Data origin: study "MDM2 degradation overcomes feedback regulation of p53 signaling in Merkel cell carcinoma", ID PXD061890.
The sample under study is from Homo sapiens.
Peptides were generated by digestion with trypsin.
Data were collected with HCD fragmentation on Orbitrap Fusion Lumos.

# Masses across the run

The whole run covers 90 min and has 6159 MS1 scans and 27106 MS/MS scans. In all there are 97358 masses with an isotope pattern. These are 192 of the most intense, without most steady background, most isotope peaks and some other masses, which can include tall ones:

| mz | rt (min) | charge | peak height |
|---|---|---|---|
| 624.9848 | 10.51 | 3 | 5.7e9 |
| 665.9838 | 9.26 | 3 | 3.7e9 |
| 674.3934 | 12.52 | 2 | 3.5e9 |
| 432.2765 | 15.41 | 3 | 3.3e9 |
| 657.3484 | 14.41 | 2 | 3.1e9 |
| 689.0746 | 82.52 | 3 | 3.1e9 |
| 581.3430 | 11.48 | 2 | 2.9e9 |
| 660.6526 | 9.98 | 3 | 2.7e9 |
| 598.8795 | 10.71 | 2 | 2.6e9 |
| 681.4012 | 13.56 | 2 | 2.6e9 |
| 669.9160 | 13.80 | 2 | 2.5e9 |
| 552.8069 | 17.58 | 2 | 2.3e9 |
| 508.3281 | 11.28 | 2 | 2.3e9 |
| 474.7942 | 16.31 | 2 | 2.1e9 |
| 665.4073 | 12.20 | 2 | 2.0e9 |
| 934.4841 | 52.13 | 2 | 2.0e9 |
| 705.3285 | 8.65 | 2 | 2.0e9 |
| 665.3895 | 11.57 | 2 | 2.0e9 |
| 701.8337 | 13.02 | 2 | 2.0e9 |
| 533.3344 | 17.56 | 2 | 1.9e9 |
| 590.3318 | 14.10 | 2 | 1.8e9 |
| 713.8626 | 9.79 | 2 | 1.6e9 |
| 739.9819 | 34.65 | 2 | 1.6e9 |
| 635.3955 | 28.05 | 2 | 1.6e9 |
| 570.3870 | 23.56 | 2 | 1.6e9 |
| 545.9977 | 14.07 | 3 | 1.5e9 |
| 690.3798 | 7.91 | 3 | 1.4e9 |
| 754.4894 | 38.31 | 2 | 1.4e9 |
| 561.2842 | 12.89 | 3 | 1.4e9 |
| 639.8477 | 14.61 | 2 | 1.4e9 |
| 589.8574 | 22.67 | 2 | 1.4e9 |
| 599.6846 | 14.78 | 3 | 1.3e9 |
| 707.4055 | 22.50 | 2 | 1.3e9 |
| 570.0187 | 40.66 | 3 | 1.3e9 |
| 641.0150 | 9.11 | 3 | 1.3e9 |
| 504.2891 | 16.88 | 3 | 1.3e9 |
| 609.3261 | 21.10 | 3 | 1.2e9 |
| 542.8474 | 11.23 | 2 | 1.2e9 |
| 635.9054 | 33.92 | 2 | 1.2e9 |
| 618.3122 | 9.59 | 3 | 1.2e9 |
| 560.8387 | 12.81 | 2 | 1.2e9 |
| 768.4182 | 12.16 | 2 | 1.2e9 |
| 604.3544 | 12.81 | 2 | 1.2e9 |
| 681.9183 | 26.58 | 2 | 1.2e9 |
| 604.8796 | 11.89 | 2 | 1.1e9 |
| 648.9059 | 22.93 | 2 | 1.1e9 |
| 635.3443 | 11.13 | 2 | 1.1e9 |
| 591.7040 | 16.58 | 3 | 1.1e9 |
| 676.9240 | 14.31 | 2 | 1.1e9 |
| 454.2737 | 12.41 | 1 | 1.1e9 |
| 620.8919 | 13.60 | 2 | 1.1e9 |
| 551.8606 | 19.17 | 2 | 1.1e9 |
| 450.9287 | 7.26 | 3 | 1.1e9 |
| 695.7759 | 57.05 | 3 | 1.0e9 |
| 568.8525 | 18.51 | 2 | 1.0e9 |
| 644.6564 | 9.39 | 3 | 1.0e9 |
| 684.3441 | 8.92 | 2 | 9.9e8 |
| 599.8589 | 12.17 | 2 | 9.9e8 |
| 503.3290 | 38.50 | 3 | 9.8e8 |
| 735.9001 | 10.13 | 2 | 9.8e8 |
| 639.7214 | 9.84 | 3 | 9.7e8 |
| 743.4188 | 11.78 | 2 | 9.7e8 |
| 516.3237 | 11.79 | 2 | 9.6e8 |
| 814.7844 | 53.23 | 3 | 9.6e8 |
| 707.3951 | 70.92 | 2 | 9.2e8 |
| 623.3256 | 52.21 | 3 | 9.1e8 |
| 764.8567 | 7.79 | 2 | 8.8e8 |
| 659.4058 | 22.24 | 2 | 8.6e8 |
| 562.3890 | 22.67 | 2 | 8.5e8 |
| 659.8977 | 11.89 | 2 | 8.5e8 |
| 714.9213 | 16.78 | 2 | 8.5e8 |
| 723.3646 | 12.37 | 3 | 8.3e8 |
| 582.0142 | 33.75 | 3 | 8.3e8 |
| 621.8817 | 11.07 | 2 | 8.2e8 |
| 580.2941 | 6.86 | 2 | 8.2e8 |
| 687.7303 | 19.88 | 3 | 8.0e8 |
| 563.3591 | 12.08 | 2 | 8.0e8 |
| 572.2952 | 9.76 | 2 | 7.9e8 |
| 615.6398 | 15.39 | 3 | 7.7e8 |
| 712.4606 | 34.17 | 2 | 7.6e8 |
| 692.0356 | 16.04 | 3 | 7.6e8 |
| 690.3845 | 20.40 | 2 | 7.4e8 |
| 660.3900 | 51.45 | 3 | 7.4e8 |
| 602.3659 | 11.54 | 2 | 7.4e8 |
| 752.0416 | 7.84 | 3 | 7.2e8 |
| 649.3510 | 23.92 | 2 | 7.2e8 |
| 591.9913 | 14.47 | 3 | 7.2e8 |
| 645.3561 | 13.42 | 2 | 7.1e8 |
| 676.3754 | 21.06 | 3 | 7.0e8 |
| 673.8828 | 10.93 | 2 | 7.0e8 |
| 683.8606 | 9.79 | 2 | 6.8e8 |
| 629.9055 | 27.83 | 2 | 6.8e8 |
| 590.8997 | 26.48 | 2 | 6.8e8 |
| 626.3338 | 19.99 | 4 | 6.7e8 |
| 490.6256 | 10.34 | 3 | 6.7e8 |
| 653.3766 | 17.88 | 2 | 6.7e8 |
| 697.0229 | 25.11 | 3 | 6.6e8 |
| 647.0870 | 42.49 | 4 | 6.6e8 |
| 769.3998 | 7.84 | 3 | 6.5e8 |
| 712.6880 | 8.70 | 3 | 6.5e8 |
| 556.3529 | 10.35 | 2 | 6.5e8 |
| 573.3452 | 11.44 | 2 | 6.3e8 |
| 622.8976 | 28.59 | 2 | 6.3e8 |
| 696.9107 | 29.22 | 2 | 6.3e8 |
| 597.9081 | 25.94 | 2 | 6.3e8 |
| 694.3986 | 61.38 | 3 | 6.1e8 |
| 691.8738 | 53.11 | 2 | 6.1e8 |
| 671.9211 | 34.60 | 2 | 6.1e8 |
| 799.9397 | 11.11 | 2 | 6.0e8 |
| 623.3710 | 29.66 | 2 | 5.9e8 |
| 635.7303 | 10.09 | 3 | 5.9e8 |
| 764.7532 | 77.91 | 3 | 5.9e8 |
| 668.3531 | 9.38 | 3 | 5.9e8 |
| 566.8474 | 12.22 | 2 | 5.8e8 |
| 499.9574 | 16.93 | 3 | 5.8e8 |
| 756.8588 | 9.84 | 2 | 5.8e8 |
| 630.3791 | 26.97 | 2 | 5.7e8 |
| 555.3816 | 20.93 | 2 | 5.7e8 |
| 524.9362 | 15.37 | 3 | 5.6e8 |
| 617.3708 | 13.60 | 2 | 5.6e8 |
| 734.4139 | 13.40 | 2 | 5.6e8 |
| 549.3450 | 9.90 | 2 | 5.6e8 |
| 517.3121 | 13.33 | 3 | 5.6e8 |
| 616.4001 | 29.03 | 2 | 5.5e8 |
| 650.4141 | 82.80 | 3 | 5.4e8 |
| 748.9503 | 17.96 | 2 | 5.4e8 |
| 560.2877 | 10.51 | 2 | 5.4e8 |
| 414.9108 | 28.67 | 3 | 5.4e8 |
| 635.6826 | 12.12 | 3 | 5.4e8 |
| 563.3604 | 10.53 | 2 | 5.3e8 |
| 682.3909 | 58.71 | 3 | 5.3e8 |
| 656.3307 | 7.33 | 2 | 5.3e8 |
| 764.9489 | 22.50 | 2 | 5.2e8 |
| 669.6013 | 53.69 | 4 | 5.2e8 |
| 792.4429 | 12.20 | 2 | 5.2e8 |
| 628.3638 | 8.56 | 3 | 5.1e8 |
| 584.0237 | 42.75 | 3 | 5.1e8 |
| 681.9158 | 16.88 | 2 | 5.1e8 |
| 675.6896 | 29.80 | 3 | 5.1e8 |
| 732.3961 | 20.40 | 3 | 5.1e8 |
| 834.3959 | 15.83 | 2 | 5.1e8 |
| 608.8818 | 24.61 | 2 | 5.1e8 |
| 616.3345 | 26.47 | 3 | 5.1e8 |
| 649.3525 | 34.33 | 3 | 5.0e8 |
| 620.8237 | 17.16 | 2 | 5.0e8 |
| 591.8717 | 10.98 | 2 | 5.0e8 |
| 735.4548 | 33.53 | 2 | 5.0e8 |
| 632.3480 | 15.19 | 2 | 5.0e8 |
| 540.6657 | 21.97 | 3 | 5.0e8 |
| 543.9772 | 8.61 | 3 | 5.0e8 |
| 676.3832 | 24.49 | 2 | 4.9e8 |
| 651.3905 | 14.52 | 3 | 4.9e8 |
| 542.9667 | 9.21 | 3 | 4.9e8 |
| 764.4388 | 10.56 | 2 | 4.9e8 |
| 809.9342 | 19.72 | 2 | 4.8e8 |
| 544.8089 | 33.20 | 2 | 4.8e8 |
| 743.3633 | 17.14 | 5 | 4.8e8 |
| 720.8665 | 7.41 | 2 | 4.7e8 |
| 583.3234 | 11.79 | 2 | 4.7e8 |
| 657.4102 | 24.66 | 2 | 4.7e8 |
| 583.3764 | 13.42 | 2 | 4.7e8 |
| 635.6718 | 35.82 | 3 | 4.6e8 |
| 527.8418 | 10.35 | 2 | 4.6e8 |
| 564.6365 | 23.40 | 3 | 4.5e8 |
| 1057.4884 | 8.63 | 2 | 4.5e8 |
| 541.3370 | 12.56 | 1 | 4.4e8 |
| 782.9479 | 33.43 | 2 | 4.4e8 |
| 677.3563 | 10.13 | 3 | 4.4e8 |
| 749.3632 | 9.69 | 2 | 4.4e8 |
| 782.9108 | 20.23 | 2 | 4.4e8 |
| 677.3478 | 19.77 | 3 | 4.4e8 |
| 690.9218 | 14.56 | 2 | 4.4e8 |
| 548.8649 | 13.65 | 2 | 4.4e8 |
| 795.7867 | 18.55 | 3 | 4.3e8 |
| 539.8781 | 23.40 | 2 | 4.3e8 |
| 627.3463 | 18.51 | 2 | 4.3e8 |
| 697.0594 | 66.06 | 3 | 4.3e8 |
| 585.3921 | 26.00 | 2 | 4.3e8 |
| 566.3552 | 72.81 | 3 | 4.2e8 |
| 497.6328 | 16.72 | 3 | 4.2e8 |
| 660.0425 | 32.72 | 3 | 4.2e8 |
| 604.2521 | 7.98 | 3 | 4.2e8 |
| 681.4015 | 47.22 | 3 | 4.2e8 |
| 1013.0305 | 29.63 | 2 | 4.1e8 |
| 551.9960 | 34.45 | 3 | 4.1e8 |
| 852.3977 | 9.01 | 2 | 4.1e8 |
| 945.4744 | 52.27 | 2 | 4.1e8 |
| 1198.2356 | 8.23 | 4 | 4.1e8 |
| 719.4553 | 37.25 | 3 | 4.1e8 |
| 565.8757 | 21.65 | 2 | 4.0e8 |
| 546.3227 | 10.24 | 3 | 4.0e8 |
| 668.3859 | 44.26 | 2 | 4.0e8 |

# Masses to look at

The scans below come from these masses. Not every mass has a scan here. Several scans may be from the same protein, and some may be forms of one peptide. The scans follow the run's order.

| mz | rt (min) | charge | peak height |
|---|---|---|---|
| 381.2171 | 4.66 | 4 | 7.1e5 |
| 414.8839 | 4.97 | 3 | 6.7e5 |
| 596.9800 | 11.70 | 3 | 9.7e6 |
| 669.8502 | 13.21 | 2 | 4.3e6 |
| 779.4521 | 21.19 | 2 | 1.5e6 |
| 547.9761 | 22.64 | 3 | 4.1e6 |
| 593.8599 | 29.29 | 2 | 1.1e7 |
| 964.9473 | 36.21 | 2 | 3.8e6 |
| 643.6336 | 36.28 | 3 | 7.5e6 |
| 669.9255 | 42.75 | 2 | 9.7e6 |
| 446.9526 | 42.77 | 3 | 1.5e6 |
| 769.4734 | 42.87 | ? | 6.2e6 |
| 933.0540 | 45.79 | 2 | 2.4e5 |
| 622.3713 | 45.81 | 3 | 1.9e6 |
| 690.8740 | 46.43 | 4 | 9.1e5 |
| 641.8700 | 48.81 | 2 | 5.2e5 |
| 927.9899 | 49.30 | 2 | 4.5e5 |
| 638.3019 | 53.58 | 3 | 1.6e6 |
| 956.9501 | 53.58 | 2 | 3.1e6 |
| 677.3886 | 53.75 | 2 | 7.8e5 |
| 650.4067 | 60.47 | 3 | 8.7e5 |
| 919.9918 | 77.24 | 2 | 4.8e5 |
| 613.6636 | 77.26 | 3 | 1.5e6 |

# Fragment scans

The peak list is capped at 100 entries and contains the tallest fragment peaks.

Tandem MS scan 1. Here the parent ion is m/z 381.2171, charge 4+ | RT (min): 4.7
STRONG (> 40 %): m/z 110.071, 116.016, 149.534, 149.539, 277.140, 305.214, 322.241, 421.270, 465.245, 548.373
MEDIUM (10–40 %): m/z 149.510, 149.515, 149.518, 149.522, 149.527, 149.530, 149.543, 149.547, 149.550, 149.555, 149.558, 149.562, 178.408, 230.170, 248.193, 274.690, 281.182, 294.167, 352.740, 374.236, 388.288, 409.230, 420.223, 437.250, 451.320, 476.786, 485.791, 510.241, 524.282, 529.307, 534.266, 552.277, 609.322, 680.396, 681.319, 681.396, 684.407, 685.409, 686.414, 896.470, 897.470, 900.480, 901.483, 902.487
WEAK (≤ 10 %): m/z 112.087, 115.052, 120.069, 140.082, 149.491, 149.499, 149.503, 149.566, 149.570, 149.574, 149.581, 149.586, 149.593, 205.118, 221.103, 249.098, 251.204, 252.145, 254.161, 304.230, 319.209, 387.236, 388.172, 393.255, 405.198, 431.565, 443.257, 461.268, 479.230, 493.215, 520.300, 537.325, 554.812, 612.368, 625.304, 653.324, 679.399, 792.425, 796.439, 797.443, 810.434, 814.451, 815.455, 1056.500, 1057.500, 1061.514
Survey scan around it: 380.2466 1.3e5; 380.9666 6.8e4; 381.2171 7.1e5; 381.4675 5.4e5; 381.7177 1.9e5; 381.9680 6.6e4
Match: (tmtpro)-C(cam)SEHRPK(tmtpro) [0.99]
Assigned peaks: 305.214 [tag ion], 465.245 [b1], 421.270 [y4²⁺], 548.373 [y2], 110.071 [imm. H], 552.277 [b2], 437.250 [a1], 529.307 [y6²⁺], 451.320 [y1], 352.740 [y3²⁺], 681.319 [b3], 534.266 [b2-H2O], 485.791 [y5²⁺], 524.282 [a2], 476.786 [y5-H2O²⁺], 510.241 [int SEHR], 281.182 [y4³⁺], 274.690 [y2²⁺], 653.324 [a3], 520.300 [y6-H2O²⁺], 112.087 [imm. R-NH3], 479.230 [b5-NH3²⁺]

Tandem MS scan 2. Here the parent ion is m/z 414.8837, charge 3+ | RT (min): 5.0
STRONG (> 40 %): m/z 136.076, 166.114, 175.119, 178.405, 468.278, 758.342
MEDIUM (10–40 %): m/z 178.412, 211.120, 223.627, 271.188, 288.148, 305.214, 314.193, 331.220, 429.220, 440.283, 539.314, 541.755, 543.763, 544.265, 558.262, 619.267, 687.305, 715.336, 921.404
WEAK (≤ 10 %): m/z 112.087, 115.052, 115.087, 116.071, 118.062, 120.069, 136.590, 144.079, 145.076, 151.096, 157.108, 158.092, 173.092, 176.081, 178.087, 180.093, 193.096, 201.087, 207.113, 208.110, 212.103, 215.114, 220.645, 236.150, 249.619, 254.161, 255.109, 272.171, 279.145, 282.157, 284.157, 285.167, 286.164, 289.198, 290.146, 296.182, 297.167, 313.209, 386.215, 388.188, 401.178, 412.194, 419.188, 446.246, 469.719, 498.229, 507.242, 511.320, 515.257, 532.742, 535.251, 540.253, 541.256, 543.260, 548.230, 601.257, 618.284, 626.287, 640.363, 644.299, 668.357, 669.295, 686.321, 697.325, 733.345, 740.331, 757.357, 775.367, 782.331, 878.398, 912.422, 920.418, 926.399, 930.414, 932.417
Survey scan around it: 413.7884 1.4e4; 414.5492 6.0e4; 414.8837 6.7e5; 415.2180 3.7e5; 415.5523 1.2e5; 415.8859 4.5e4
Match: (tmtpro)-YAEEDRR [0.99]
Assigned peaks: 175.119 [y1], 166.114 [y2²⁺], 136.076 [imm. Y], 468.278 [b1], 758.342 [y6-NH3], 314.193 [y2-NH3], 223.627 [y3²⁺], 331.220 [y2], 687.305 [y5-NH3], 539.314 [b2], 305.214 [tag ion], 440.283 [a1], 558.262 [y4-NH3], 429.220 [y3-NH3], 288.148 [y4²⁺], 757.357 [y6-H2O], 388.188 [y6²⁺], 313.209 [y2-H2O], 775.367 [y6], 668.357 [b3], 279.145 [y4-H2O²⁺], 158.092 [y1-NH3], 112.087 [imm. R-NH3], 173.092 [int AE-CO], 215.114 [y3-NH3²⁺], 201.087 [int AE], 157.108 [y1-H2O], 446.246 [y3], 511.320 [a2], 912.422 [b5], 401.178 [int EDR], 686.321 [y5-H2O], 640.363 [a3]

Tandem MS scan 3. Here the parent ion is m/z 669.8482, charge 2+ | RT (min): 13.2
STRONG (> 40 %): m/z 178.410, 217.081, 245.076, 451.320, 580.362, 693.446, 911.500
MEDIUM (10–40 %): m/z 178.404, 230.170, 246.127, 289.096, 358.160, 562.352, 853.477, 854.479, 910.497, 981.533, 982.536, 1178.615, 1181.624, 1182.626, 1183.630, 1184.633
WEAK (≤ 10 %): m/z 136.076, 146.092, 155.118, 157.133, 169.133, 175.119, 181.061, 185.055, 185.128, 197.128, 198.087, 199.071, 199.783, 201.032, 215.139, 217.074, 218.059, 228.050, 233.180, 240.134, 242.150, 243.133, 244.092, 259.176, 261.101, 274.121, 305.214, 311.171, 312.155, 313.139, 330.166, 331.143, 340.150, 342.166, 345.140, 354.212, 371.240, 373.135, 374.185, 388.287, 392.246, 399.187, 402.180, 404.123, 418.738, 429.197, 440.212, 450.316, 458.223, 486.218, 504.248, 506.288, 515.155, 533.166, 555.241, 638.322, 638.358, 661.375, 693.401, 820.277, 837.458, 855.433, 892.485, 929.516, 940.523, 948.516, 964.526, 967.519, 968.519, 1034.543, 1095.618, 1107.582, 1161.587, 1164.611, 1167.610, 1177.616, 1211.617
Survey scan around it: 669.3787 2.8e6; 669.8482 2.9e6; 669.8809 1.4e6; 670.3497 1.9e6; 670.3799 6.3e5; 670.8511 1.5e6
Match: DEIAGC(cam)IEK(tmtpro) [0.99]
Assigned peaks: 245.076 [b2], 580.362 [y2], 451.320 [y1], 217.081 [a2], 693.446 [y3], 910.497 [y5], 358.160 [b3], 289.096 [int AGC(cam)], 981.533 [y6], 246.127 [int C(cam)I-CO], 562.352 [y2-H2O], 853.477 [y4], 429.197 [b4], 218.059 [int GC(cam)], 305.214 [tag ion], 330.166 [a3], 402.180 [int IAGC(cam)], 185.128 [int IA], 340.150 [b3-H2O], 157.133 [int IA-CO], 458.223 [a5], 242.150 [int IAG], 486.218 [b5], 892.485 [y5-H2O], 274.121 [int C(cam)I], 331.143 [int GC(cam)I], 243.133 [int EI], 215.139 [int EI-CO]

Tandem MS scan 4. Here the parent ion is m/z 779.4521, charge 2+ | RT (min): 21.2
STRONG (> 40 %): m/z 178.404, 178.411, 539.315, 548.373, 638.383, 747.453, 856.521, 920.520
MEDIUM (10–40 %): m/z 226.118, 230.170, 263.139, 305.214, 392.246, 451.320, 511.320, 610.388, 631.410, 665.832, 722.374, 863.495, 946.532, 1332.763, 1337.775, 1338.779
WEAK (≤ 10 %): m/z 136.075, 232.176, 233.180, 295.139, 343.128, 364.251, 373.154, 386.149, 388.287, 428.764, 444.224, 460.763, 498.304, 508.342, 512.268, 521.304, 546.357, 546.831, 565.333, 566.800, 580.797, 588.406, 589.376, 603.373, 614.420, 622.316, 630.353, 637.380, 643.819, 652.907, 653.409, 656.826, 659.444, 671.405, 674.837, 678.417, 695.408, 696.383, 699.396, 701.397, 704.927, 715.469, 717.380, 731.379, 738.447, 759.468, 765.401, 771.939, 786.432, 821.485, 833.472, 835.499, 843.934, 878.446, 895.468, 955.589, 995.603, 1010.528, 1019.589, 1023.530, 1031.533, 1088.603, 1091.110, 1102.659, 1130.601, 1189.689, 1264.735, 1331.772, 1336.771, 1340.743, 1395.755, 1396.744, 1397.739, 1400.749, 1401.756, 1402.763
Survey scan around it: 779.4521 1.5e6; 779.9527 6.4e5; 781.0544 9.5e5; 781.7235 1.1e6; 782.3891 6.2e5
Match: (tmtpro)-SFVPQM(ox)PK(tmtpro) [0.99]
Assigned peaks: 638.383 [b3], 856.521 [y5-CH4SO], 747.453 [precursor-CH4SO²⁺], 548.373 [y2], 539.315 [b2], 920.520 [y5], 610.388 [a3], 631.410 [y3-CH4SO], 392.246 [b1], 863.495 [b5], 946.532 [b6-CH4SO], 451.320 [y1], 305.214 [tag ion], 511.320 [a2], 1010.528 [b6], 695.408 [y3], 521.304 [b2-H2O], 373.154 [int PQM(ox)], 835.499 [a5], 955.589 [y6-CH4SO], 428.764 [y5-CH4SO²⁺], 759.468 [y4-CH4SO], 364.251 [a1], 1102.659 [y7-CH4SO], 1019.589 [y6], 460.763 [y5²⁺]

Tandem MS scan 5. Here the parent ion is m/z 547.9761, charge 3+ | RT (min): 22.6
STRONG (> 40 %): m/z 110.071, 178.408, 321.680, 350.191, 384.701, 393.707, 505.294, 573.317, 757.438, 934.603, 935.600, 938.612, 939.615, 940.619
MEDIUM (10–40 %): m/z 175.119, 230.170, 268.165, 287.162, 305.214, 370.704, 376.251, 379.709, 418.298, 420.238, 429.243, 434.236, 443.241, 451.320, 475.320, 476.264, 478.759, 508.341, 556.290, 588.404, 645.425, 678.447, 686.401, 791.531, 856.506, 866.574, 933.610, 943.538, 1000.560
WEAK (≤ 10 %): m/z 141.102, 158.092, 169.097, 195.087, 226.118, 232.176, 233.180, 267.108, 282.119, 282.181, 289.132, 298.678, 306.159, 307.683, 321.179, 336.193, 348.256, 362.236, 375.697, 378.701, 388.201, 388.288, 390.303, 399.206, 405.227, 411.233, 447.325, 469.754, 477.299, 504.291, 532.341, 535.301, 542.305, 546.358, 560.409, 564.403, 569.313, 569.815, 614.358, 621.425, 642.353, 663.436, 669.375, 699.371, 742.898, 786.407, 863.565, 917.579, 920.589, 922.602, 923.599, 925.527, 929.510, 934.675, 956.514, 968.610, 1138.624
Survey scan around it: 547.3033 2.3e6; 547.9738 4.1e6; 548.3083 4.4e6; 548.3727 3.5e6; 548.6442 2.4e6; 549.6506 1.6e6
Match: (tmtpro)-AEHGSVALPAVMR [0.99]
Assigned peaks: 393.707 [b5²⁺], 573.317 [y5], 505.294 [b2], 350.191 [b4²⁺], 384.701 [b5-H2O²⁺], 321.680 [b3²⁺], 110.071 [imm. H], 757.438 [y7], 434.236 [b6-H2O²⁺], 1000.560 [y10], 478.759 [b7²⁺], 443.241 [b6²⁺], 686.401 [y6], 856.506 [y8], 943.538 [y9], 175.119 [y1], 376.251 [b1], 556.290 [y5-NH3], 305.214 [tag ion], 268.165 [int PAV], 287.162 [y5²⁺], 476.264 [y4], 642.353 [b3], 169.097 [int PA], 289.132 [y2-NH3], 477.299 [a2], 141.102 [int PA-CO], 405.227 [y3], 614.358 [a3], 195.087 [int HG], 388.201 [y3-NH3], 306.159 [y2], 535.301 [b8²⁺], 469.754 [b7-H2O²⁺], 786.407 [b5], 158.092 [y1-NH3], 399.206 [int PAVM], 569.815 [y11²⁺ iso1], 956.514 [b7], 569.313 [y11²⁺], 282.119 [int HGS], 699.371 [b4], 348.256 [a1], 669.375 [y6-NH3], 282.181 [int ALP], 267.108 [int EH], 925.527 [y9-H2O]

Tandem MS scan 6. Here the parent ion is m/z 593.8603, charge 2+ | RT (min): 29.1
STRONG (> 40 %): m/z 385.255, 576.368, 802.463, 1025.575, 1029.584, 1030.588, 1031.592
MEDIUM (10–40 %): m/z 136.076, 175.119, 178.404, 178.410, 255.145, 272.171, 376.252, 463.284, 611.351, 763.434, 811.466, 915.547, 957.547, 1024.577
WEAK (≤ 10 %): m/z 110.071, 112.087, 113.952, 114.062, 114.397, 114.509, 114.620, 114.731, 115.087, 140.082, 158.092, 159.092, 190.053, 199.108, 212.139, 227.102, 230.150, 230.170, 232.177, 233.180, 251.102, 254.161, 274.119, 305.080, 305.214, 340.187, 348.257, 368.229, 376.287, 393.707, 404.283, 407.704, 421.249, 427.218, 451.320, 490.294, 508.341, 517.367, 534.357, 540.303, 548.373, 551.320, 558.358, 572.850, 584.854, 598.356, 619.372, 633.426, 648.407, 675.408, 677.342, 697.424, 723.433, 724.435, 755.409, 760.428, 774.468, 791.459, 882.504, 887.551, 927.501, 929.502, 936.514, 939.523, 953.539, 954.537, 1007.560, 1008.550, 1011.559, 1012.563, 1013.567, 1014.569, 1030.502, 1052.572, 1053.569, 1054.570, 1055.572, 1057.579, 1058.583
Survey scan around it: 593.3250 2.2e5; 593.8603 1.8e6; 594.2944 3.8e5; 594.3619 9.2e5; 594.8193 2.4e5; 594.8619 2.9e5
Match: (tmtpro)-ASLPELPR [0.99]
Assigned peaks: 802.463 [b5], 576.368 [b3], 385.255 [y3], 255.145 [y2-NH3], 272.171 [y2], 611.351 [y5], 915.547 [b6], 811.466 [y7], 175.119 [y1], 463.284 [b2], 376.252 [b1], 340.187 [int LPE], 724.435 [y6], 368.229 [y3-NH3], 548.373 [a3], 774.468 [a5], 558.358 [b3-H2O], 305.214 [tag ion], 887.551 [a6], 348.257 [a1], 158.092 [y1-NH3], 584.854 [precursor-H2O²⁺], 427.218 [int SLPE], 254.161 [y2-H2O], 112.087 [imm. R-NH3]

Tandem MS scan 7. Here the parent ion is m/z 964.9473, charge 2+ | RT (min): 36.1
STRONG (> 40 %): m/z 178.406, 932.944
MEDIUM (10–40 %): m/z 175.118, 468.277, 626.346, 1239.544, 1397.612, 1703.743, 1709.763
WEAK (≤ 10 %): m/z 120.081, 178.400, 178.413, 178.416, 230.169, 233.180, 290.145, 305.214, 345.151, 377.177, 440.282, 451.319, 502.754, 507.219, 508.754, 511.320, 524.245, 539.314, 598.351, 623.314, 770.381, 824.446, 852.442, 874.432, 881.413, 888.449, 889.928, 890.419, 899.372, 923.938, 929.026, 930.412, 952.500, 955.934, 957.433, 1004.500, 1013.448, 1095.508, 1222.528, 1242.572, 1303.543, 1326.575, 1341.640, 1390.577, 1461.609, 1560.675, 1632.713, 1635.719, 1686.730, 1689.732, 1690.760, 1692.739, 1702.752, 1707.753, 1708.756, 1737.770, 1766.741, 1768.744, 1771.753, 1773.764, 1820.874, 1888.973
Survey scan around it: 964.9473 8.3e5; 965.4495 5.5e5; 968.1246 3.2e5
Match: (tmtpro)-YASPEM(ox)C(cam)FVFSDR [0.99]
Assigned peaks: 932.944 [precursor-CH4SO²⁺], 468.277 [b1], 1239.544 [y10-CH4SO], 626.346 [b3], 175.118 [y1], 1397.612 [y12-CH4SO], 539.314 [b2], 1326.575 [y11-CH4SO], 440.282 [a1], 1013.448 [y8-CH4SO], 852.442 [b5], 305.214 [tag ion], 770.381 [y6], 930.412 [y7], 524.245 [y4], 623.314 [y5], 1303.543 [y10], 120.081 [imm. F], 1095.508 [b7-CH4SO], 507.219 [y4-NH3], 1461.609 [y12], 598.351 [a3], 824.446 [a5], 290.145 [y2], 1341.640 [b9-CH4SO], 377.177 [y3], 955.934 [precursor-H2O²⁺], 511.320 [a2], 1390.577 [y11], 1242.572 [b8-CH4SO]

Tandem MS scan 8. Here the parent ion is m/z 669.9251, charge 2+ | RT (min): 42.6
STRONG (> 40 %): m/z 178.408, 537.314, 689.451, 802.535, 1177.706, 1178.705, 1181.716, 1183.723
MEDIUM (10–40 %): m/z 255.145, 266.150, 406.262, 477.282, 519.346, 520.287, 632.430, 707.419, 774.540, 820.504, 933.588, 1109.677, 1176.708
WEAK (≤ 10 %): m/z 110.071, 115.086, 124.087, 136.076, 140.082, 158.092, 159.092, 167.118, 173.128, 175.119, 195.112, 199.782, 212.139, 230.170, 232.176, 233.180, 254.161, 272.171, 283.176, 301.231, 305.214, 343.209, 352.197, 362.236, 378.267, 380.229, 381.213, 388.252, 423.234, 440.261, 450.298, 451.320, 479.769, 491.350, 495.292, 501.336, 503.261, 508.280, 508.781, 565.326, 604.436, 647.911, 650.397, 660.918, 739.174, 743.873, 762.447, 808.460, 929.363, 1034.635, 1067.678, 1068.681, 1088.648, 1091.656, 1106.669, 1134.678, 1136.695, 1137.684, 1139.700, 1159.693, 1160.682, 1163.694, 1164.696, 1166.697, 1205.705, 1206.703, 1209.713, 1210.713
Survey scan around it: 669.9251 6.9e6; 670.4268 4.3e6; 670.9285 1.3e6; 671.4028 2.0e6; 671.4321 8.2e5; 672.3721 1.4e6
Match: (tmtpro)-TLIGIPPAPR [0.99]
Assigned peaks: 537.314 [y5], 802.535 [b5], 689.451 [b4], 520.287 [y5-NH3], 406.262 [b1], 707.419 [y7], 933.588 [y9], 820.504 [y8], 519.346 [b2], 632.430 [b3], 255.145 [y2-NH3], 266.150 [int PPA], 774.540 [a5], 272.171 [y2], 660.918 [precursor-H2O²⁺], 175.119 [y1], 305.214 [tag ion], 491.350 [a2], 604.436 [a3], 440.261 [y4], 650.397 [y6], 423.234 [y4-NH3], 378.267 [a1], 501.336 [b2-H2O], 254.161 [y2-H2O], 343.209 [y3], 1068.681 [b8 iso1], 1067.678 [b8], 158.092 [y1-NH3]

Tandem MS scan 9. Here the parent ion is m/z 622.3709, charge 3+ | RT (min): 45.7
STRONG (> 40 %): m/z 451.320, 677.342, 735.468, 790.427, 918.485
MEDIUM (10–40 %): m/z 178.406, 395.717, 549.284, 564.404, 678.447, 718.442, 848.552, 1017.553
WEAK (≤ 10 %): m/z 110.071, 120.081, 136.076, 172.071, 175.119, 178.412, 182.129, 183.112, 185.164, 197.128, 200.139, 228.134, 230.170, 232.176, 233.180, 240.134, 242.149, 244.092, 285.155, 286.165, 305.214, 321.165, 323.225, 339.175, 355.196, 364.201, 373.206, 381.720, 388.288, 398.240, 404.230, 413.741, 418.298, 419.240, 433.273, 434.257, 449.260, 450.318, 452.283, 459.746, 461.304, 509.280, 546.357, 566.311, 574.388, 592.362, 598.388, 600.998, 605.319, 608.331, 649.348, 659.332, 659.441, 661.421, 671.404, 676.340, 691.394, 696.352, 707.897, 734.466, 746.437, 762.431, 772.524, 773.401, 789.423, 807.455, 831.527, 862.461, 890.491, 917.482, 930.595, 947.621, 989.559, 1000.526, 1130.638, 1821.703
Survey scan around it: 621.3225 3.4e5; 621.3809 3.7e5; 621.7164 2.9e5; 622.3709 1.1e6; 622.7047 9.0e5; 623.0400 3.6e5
Match: (tmtpro)-EDQIQVIGNLK(tmtpro) [0.99]
Assigned peaks: 677.342 [b3], 451.320 [y1], 918.485 [b5], 735.468 [y4], 790.427 [b4], 848.552 [y5], 1017.553 [b6], 564.404 [y2], 549.284 [b2], 678.447 [y3], 718.442 [y4-NH3], 434.257 [b1], 762.431 [a4], 242.149 [int QI], 831.527 [y5-NH3], 947.621 [y6], 200.139 [int QV-CO], 305.214 [tag ion], 285.155 [int IGN], 649.348 [a3], 890.491 [a5], 661.421 [y3-NH3], 228.134 [int QV], 989.559 [a6], 930.595 [y6-NH3], 244.092 [int DQ], 398.240 [int QVIG], 1000.526 [b6-NH3], 172.071 [int GN], 773.401 [b4-NH3], 1130.638 [b7], 659.332 [b3-H2O]

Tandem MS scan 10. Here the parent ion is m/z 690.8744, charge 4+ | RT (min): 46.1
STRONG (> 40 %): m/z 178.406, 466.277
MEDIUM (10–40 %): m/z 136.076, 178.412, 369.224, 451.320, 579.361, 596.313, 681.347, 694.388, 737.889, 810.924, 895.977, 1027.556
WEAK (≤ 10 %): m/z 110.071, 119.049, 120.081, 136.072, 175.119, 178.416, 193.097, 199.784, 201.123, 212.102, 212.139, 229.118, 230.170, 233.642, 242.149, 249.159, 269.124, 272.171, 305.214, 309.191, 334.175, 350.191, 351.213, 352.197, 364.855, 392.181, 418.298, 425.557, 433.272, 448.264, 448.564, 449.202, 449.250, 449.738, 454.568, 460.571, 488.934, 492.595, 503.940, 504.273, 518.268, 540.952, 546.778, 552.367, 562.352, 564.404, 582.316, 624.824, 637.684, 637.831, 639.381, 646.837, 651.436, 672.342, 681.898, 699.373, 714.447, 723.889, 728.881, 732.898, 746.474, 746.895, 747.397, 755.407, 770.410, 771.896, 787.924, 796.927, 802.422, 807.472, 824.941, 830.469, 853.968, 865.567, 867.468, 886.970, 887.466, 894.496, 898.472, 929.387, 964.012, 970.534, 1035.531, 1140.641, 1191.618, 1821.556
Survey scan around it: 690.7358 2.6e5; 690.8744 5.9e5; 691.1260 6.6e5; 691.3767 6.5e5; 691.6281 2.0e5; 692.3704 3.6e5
Match: (tmtpro)-QHEAQHGVTSLQLGYIDLPPPR [0.99]
Assigned peaks: 466.277 [y4], 136.076 [imm. Y], 810.924 [b12²⁺], 694.388 [y6], 579.361 [y5], 737.889 [b11-H2O²⁺], 681.347 [b10-H2O²⁺], 1027.556 [y9], 895.977 [b14²⁺], 596.313 [b8²⁺], 369.224 [y3], 807.472 [y7], 637.831 [b9-H2O²⁺], 747.397 [b11²⁺ iso1], 546.778 [b7²⁺], 746.895 [b11²⁺], 646.837 [b9²⁺], 540.952 [b12³⁺], 867.468 [b13²⁺], 970.534 [y8], 449.250 [y4-NH3], 175.119 [y1], 518.268 [b6²⁺], 233.642 [y4²⁺], 898.472 [b5], 272.171 [y2], 1140.641 [y10], 770.410 [b4], 110.071 [imm. H], 352.197 [y3-NH3], 305.214 [tag ion], 1035.531 [b6], 433.272 [b1], 449.202 [int GYID], 449.738 [b5²⁺], 887.466 [b14-NH3²⁺], 334.175 [int LGY], 350.191 [b3²⁺], 364.855 [b7³⁺], 460.571 [b10³⁺], 1191.618 [b8], 242.149 [int LQ], 886.970 [b14-H2O²⁺], 448.264 [y4-H2O], 699.373 [b3], 351.213 [y3-H2O], 201.123 [int VT], 229.118 [int ID], 392.181 [int YID]

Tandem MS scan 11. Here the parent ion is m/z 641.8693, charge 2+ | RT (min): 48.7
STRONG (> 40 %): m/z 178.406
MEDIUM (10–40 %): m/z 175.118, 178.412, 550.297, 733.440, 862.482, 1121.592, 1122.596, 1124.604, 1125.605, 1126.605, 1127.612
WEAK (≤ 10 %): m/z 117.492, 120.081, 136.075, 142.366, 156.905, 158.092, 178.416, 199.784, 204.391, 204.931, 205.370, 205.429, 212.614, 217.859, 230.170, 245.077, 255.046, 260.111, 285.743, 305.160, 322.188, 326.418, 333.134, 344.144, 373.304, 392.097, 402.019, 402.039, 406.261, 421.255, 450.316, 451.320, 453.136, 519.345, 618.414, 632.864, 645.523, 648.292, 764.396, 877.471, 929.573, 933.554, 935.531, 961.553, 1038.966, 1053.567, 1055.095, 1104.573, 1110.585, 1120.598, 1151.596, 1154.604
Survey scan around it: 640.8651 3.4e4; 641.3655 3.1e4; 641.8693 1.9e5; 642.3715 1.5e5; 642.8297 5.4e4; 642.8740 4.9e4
Match: (tmtpro)-TLVDEVFR [0.99]
Assigned peaks: 550.297 [y4], 862.482 [b5], 175.118 [y1], 733.440 [b4], 421.255 [y3], 305.160 [y2-NH3], 961.553 [b6], 406.261 [b1], 519.345 [b2], 120.081 [imm. F], 618.414 [b3], 877.471 [y7], 322.188 [y2], 933.554 [a6], 158.092 [y1-NH3], 764.396 [y6], 648.292 [y5-NH3], 632.864 [precursor-H2O²⁺], 344.144 [int VDE]

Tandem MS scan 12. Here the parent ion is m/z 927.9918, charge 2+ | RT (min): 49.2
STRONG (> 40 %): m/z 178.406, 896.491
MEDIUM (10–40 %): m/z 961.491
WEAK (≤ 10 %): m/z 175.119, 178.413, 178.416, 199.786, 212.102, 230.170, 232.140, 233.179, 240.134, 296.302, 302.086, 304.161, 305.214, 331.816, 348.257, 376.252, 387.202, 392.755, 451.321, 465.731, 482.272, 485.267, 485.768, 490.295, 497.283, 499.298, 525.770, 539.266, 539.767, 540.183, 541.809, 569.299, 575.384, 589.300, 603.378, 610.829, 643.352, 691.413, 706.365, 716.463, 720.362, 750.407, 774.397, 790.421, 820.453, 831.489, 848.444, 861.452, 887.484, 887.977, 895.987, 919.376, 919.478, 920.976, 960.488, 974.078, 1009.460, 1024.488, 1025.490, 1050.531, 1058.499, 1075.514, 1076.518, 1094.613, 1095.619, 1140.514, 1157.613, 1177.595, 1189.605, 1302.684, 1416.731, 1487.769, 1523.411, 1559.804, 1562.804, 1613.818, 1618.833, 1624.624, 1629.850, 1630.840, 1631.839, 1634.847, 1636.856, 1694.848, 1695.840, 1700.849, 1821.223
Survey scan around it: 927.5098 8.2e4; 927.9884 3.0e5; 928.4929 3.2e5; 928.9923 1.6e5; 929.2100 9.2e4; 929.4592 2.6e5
Match: (tmtpro)-ANLLDSM(ox)FGSPGGLR [0.90]
Assigned peaks: 960.488 [y10-CH4SO], 831.489 [b5], 175.119 [y1], 499.298 [y5], 603.378 [b3], 376.252 [b1], 490.295 [b2], 305.214 [tag ion], 482.272 [y5-NH3], 716.463 [b4], 1024.488 [y10], 1075.514 [y11-CH4SO], 575.384 [a3], 643.352 [y7], 895.987 [precursor-CH4SO²⁺], 348.257 [a1], 387.202 [y8-NH3²⁺], 790.421 [y8], 569.299 [y6-NH3], 919.478 [precursor-NH3²⁺]

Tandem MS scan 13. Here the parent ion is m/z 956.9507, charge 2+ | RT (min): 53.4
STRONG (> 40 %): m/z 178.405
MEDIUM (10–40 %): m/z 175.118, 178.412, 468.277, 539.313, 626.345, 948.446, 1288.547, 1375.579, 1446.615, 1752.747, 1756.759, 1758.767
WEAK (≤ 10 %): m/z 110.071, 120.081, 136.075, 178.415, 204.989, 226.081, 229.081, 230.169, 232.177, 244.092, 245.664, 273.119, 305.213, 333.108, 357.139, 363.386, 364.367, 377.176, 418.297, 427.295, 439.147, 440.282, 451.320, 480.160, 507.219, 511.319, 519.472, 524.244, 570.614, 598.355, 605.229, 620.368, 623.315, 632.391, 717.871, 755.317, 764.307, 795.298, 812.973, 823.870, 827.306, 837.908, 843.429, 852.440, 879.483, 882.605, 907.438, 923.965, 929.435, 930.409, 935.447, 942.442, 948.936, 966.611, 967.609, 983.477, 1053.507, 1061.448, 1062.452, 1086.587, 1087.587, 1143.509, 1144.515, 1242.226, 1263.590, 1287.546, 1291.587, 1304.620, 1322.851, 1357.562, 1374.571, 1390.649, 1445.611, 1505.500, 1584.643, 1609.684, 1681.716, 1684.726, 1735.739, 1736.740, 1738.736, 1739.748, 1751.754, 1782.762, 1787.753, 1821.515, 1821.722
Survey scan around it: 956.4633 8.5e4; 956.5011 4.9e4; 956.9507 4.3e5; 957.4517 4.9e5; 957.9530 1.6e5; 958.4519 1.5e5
Compared with scan 7, the neutral mass is about 15.99 Da lighter. Shared peaks include scan 7's b2, b3, b5, y1, y3, y4, y5 and y7. Shifted by that mass: scan 7's y10 to 1287.546, y11 to 1374.571, y12 to 1445.611.
Match: (tmtpro)-YASPEMC(cam)FVFSDR [0.99]
Assigned peaks: 175.118 [y1], 468.277 [b1], 626.345 [b3], 539.313 [b2], 440.282 [a1], 305.213 [tag ion], 1287.546 [y10], 1062.452 [y8 iso1], 1061.448 [y8], 1445.611 [y12], 120.081 [imm. F], 852.440 [b5], 524.244 [y4], 136.075 [imm. Y], 1374.571 [y11], 1143.509 [b7], 377.176 [y3], 983.477 [b6], 598.355 [a3], 439.147 [int MC(cam)F], 764.307 [int PEMC(cam)FV], 1357.562 [y11-NH3], 623.315 [y5], 507.219 [y4-NH3], 273.119 [y2-NH3], 511.319 [a2], 930.409 [y7]

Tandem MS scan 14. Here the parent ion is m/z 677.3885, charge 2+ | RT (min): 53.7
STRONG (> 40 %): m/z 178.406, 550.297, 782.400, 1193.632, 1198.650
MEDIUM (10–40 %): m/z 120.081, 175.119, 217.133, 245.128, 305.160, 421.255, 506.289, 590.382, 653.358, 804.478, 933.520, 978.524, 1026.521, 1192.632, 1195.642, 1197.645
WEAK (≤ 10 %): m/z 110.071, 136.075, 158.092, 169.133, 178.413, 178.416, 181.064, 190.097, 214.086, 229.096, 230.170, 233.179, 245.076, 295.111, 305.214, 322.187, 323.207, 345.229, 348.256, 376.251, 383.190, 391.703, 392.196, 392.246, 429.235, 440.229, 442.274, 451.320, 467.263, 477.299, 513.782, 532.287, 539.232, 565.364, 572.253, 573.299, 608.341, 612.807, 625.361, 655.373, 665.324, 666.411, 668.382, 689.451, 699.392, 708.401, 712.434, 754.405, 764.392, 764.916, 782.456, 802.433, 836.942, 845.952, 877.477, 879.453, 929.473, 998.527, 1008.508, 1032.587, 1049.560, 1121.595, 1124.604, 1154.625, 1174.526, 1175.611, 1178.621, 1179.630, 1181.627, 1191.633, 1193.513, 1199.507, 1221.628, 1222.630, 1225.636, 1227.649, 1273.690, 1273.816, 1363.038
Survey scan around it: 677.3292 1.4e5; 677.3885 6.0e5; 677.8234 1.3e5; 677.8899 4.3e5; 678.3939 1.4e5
Against scan 11, this peptide measures about 71.04 Da heavier. The peaks in common include scan 11's y1, y2, y3, y4, y6 and y7. Shifted by that mass: that scan's b1 to 477.299 (b2 here), b2 to 590.382 (b3 here), b3 to 689.451 (b4 here), b4 to 804.478 (b5 here), b5 to 933.520 (b6 here).
Match: (tmtpro)-ATLVDEVFR [0.99]
Assigned peaks: 550.297 [y4], 120.081 [imm. F], 804.478 [b5], 933.520 [b6], 175.119 [y1], 978.524 [y8], 590.382 [b3], 305.160 [y2-NH3], 421.255 [y3], 689.451 [b4], 376.251 [b1], 305.214 [tag ion], 1032.587 [b7], 764.392 [y6], 477.299 [b2], 668.382 [precursor-H2O²⁺], 322.187 [y2], 348.256 [a1], 665.324 [y5], 532.287 [y4-H2O], 877.477 [y7], 158.092 [y1-NH3], 429.235 [int TLVD]

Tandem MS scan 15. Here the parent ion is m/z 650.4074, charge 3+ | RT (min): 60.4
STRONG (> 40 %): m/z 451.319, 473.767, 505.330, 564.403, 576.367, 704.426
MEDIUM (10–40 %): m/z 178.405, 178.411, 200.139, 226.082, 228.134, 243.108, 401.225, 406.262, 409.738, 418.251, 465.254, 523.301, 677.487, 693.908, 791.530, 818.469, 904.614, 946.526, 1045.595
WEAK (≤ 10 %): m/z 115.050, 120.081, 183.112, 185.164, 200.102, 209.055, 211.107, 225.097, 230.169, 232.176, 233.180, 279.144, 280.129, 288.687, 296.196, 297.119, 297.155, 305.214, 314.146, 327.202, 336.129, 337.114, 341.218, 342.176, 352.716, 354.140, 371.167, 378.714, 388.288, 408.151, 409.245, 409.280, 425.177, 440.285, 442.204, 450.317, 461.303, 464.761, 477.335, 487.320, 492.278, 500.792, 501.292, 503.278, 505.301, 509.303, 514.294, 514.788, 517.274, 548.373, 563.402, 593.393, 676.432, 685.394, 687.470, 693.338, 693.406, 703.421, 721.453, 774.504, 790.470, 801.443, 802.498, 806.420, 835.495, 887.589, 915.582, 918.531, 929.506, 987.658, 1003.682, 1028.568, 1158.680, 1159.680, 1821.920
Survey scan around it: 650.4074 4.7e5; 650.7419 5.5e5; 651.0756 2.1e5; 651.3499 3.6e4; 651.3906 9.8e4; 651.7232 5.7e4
Match: (tmtpro)-TVAQNQVLNLIK(tmtpro) [0.99]
Assigned peaks: 451.319 [y1], 564.403 [y2], 704.426 [b4], 576.367 [b3], 505.330 [b2], 791.530 [y4], 946.526 [b6], 904.614 [y5], 818.469 [b5], 243.108 [int QN], 677.487 [y3], 228.134 [int QV], 406.262 [b1], 1045.595 [b7], 200.139 [int QV-CO], 341.218 [int QVL], 305.214 [tag ion], 774.504 [y4-NH3], 887.589 [y5-NH3], 200.102 [int AQ], 487.320 [b2-H2O], 929.506 [b6-NH3], 371.167 [int QNQ], 342.176 [int NQV], 676.432 [a4], 1003.682 [y6], 548.373 [a3], 327.202 [int VLN], 1028.568 [b7-NH3], 314.146 [int AQN], 918.531 [a6], 440.285 [int VLNL], 442.204 [int AQNQ], 1159.680 [b8 iso1], 477.335 [a2], 790.470 [a5], 1158.680 [b8], 801.443 [b5-NH3]

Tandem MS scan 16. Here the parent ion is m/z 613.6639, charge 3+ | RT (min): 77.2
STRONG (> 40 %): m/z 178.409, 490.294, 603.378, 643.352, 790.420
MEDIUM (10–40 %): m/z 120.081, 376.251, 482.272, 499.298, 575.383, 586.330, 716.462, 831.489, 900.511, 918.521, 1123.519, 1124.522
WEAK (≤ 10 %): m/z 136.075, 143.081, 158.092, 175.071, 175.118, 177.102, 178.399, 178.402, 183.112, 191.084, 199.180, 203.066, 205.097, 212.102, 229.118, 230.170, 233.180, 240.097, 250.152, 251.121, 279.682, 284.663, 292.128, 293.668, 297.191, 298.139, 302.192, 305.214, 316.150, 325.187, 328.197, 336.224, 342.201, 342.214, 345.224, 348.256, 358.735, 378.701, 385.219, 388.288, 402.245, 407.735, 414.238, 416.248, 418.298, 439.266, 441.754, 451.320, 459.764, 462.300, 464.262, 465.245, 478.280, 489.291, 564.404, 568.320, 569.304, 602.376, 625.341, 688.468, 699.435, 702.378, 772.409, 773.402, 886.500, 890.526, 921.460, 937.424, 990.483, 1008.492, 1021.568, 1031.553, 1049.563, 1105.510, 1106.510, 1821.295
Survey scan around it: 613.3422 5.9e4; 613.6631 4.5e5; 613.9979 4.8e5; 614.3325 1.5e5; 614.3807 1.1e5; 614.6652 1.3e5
Relative to scan 12, the neutral mass is about 16.00 Da lighter. Recurring here: that scan's b2, b3, b4, b5, y1, y5, y7 and y8. Moved by the same mass: scan 12's y10 to 1008.492.
Match: (tmtpro)-ANLLDSMFGSPGGLR [0.99]
Assigned peaks: 603.378 [b3], 790.420 [y8], 490.294 [b2], 643.352 [y7], 499.298 [y5], 918.521 [b6], 900.511 [b6-H2O], 120.081 [imm. F], 831.489 [b5], 482.272 [y5-NH3], 1124.522 [y11 iso1], 1123.519 [y11], 575.383 [a3], 716.462 [b4], 586.330 [y6], 376.251 [b1], 1008.492 [y10], 175.118 [y1], 921.460 [y9], 229.118 [int LD], 250.152 [y5²⁺], 402.245 [y4], 325.187 [int PGGL], 298.139 [int LDS-H2O], 625.341 [y7-H2O], 1049.563 [b7], 305.214 [tag ion], 1031.553 [b7-H2O], 212.102 [int PGG], 1106.510 [y11-H2O iso1], 772.409 [y8-H2O], 203.066 [int DS], 205.097 [int FG], 1105.510 [y11-H2O], 284.663 [y6-H2O²⁺], 568.320 [y6-H2O], 385.219 [y4-NH3], 890.526 [a6], 569.304 [y6-NH3], 462.300 [a2], 292.128 [int FGS], 1021.568 [a7], 688.468 [a4], 177.102 [int FG-CO], 316.150 [int LDS], 342.201 [int LLD], 348.256 [a1], 345.224 [y3], 328.197 [y3-NH3], 699.435 [b4-NH3], 293.668 [y6²⁺], 158.092 [y1-NH3], 990.483 [y10-H2O], 175.071 [int DS-CO]

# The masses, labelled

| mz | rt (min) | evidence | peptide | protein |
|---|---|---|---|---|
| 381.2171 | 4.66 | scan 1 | (tmtpro)-C(cam)SEHRPK(tmtpro) | HMGB2 |
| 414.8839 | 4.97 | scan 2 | (tmtpro)-YAEEDRR | HSPA9 |
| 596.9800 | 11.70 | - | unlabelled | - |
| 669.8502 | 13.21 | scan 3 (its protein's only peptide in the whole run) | DEIAGC(cam)IEK(tmtpro) | PSMD8 (rests on one peptide) |
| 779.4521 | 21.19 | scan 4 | (tmtpro)-SFVPQM(ox)PK(tmtpro) | KIF13B |
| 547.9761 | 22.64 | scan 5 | (tmtpro)-AEHGSVALPAVMR | TLN2 |
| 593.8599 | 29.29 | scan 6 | (tmtpro)-ASLPELPR | WIPF2 |
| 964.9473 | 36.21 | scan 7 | (tmtpro)-YASPEM(ox)C(cam)FVFSDR | ADSL |
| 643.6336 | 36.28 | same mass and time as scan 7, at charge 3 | (tmtpro)-YASPEM(ox)C(cam)FVFSDR | ADSL |
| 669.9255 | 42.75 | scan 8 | (tmtpro)-TLIGIPPAPR | HSPA9 |
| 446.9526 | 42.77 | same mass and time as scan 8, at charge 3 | (tmtpro)-TLIGIPPAPR | HSPA9 |
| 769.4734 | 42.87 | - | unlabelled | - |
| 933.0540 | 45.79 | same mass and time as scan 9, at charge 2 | (tmtpro)-EDQIQVIGNLK(tmtpro) | TLN2 |
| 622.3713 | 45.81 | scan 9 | (tmtpro)-EDQIQVIGNLK(tmtpro) | TLN2 |
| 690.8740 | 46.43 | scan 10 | (tmtpro)-QHEAQHGVTSLQLGYIDLPPPR | PATZ1 |
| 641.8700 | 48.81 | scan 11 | (tmtpro)-TLVDEVFR | RPA2 |
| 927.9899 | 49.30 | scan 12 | (tmtpro)-ANLLDSM(ox)FGSPGGLR | PATZ1 |
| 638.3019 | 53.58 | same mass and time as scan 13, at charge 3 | (tmtpro)-YASPEMC(cam)FVFSDR | ADSL |
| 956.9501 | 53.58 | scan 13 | (tmtpro)-YASPEMC(cam)FVFSDR | ADSL |
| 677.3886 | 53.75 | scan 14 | (tmtpro)-ATLVDEVFR | RPA2 |
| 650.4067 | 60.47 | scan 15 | (tmtpro)-TVAQNQVLNLIK(tmtpro) | RPA2 |
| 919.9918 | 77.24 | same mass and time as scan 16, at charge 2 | (tmtpro)-ANLLDSMFGSPGGLR | PATZ1 |
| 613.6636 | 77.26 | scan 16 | (tmtpro)-ANLLDSMFGSPGGLR | PATZ1 |

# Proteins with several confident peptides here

- Scans 2 and 8: 2 peptides of Stress-70 protein, mitochondrial (HSPA9, P38646). These scans cover residues 504-513 and 568-574 of its 679 residues.
- Scans 5 and 9: 2 peptides of Talin-2 (TLN2, Q9Y4G6). These scans cover residues 445-457 and 1298-1308 of its 2542 residues.
- Scans 10, 12 and 16: 2 peptides of POZ-, AT hook-, and zinc finger-containing protein 1 (PATZ1, Q9HBE1). These scans cover residues 273-287 and 309-330 of its 687 residues.
- Scans 11, 14 and 15: 3 peptides of Replication protein A 32 kDa subunit (RPA2, P15927). These scans cover residues 57-65 and 206-217 of its 270 residues.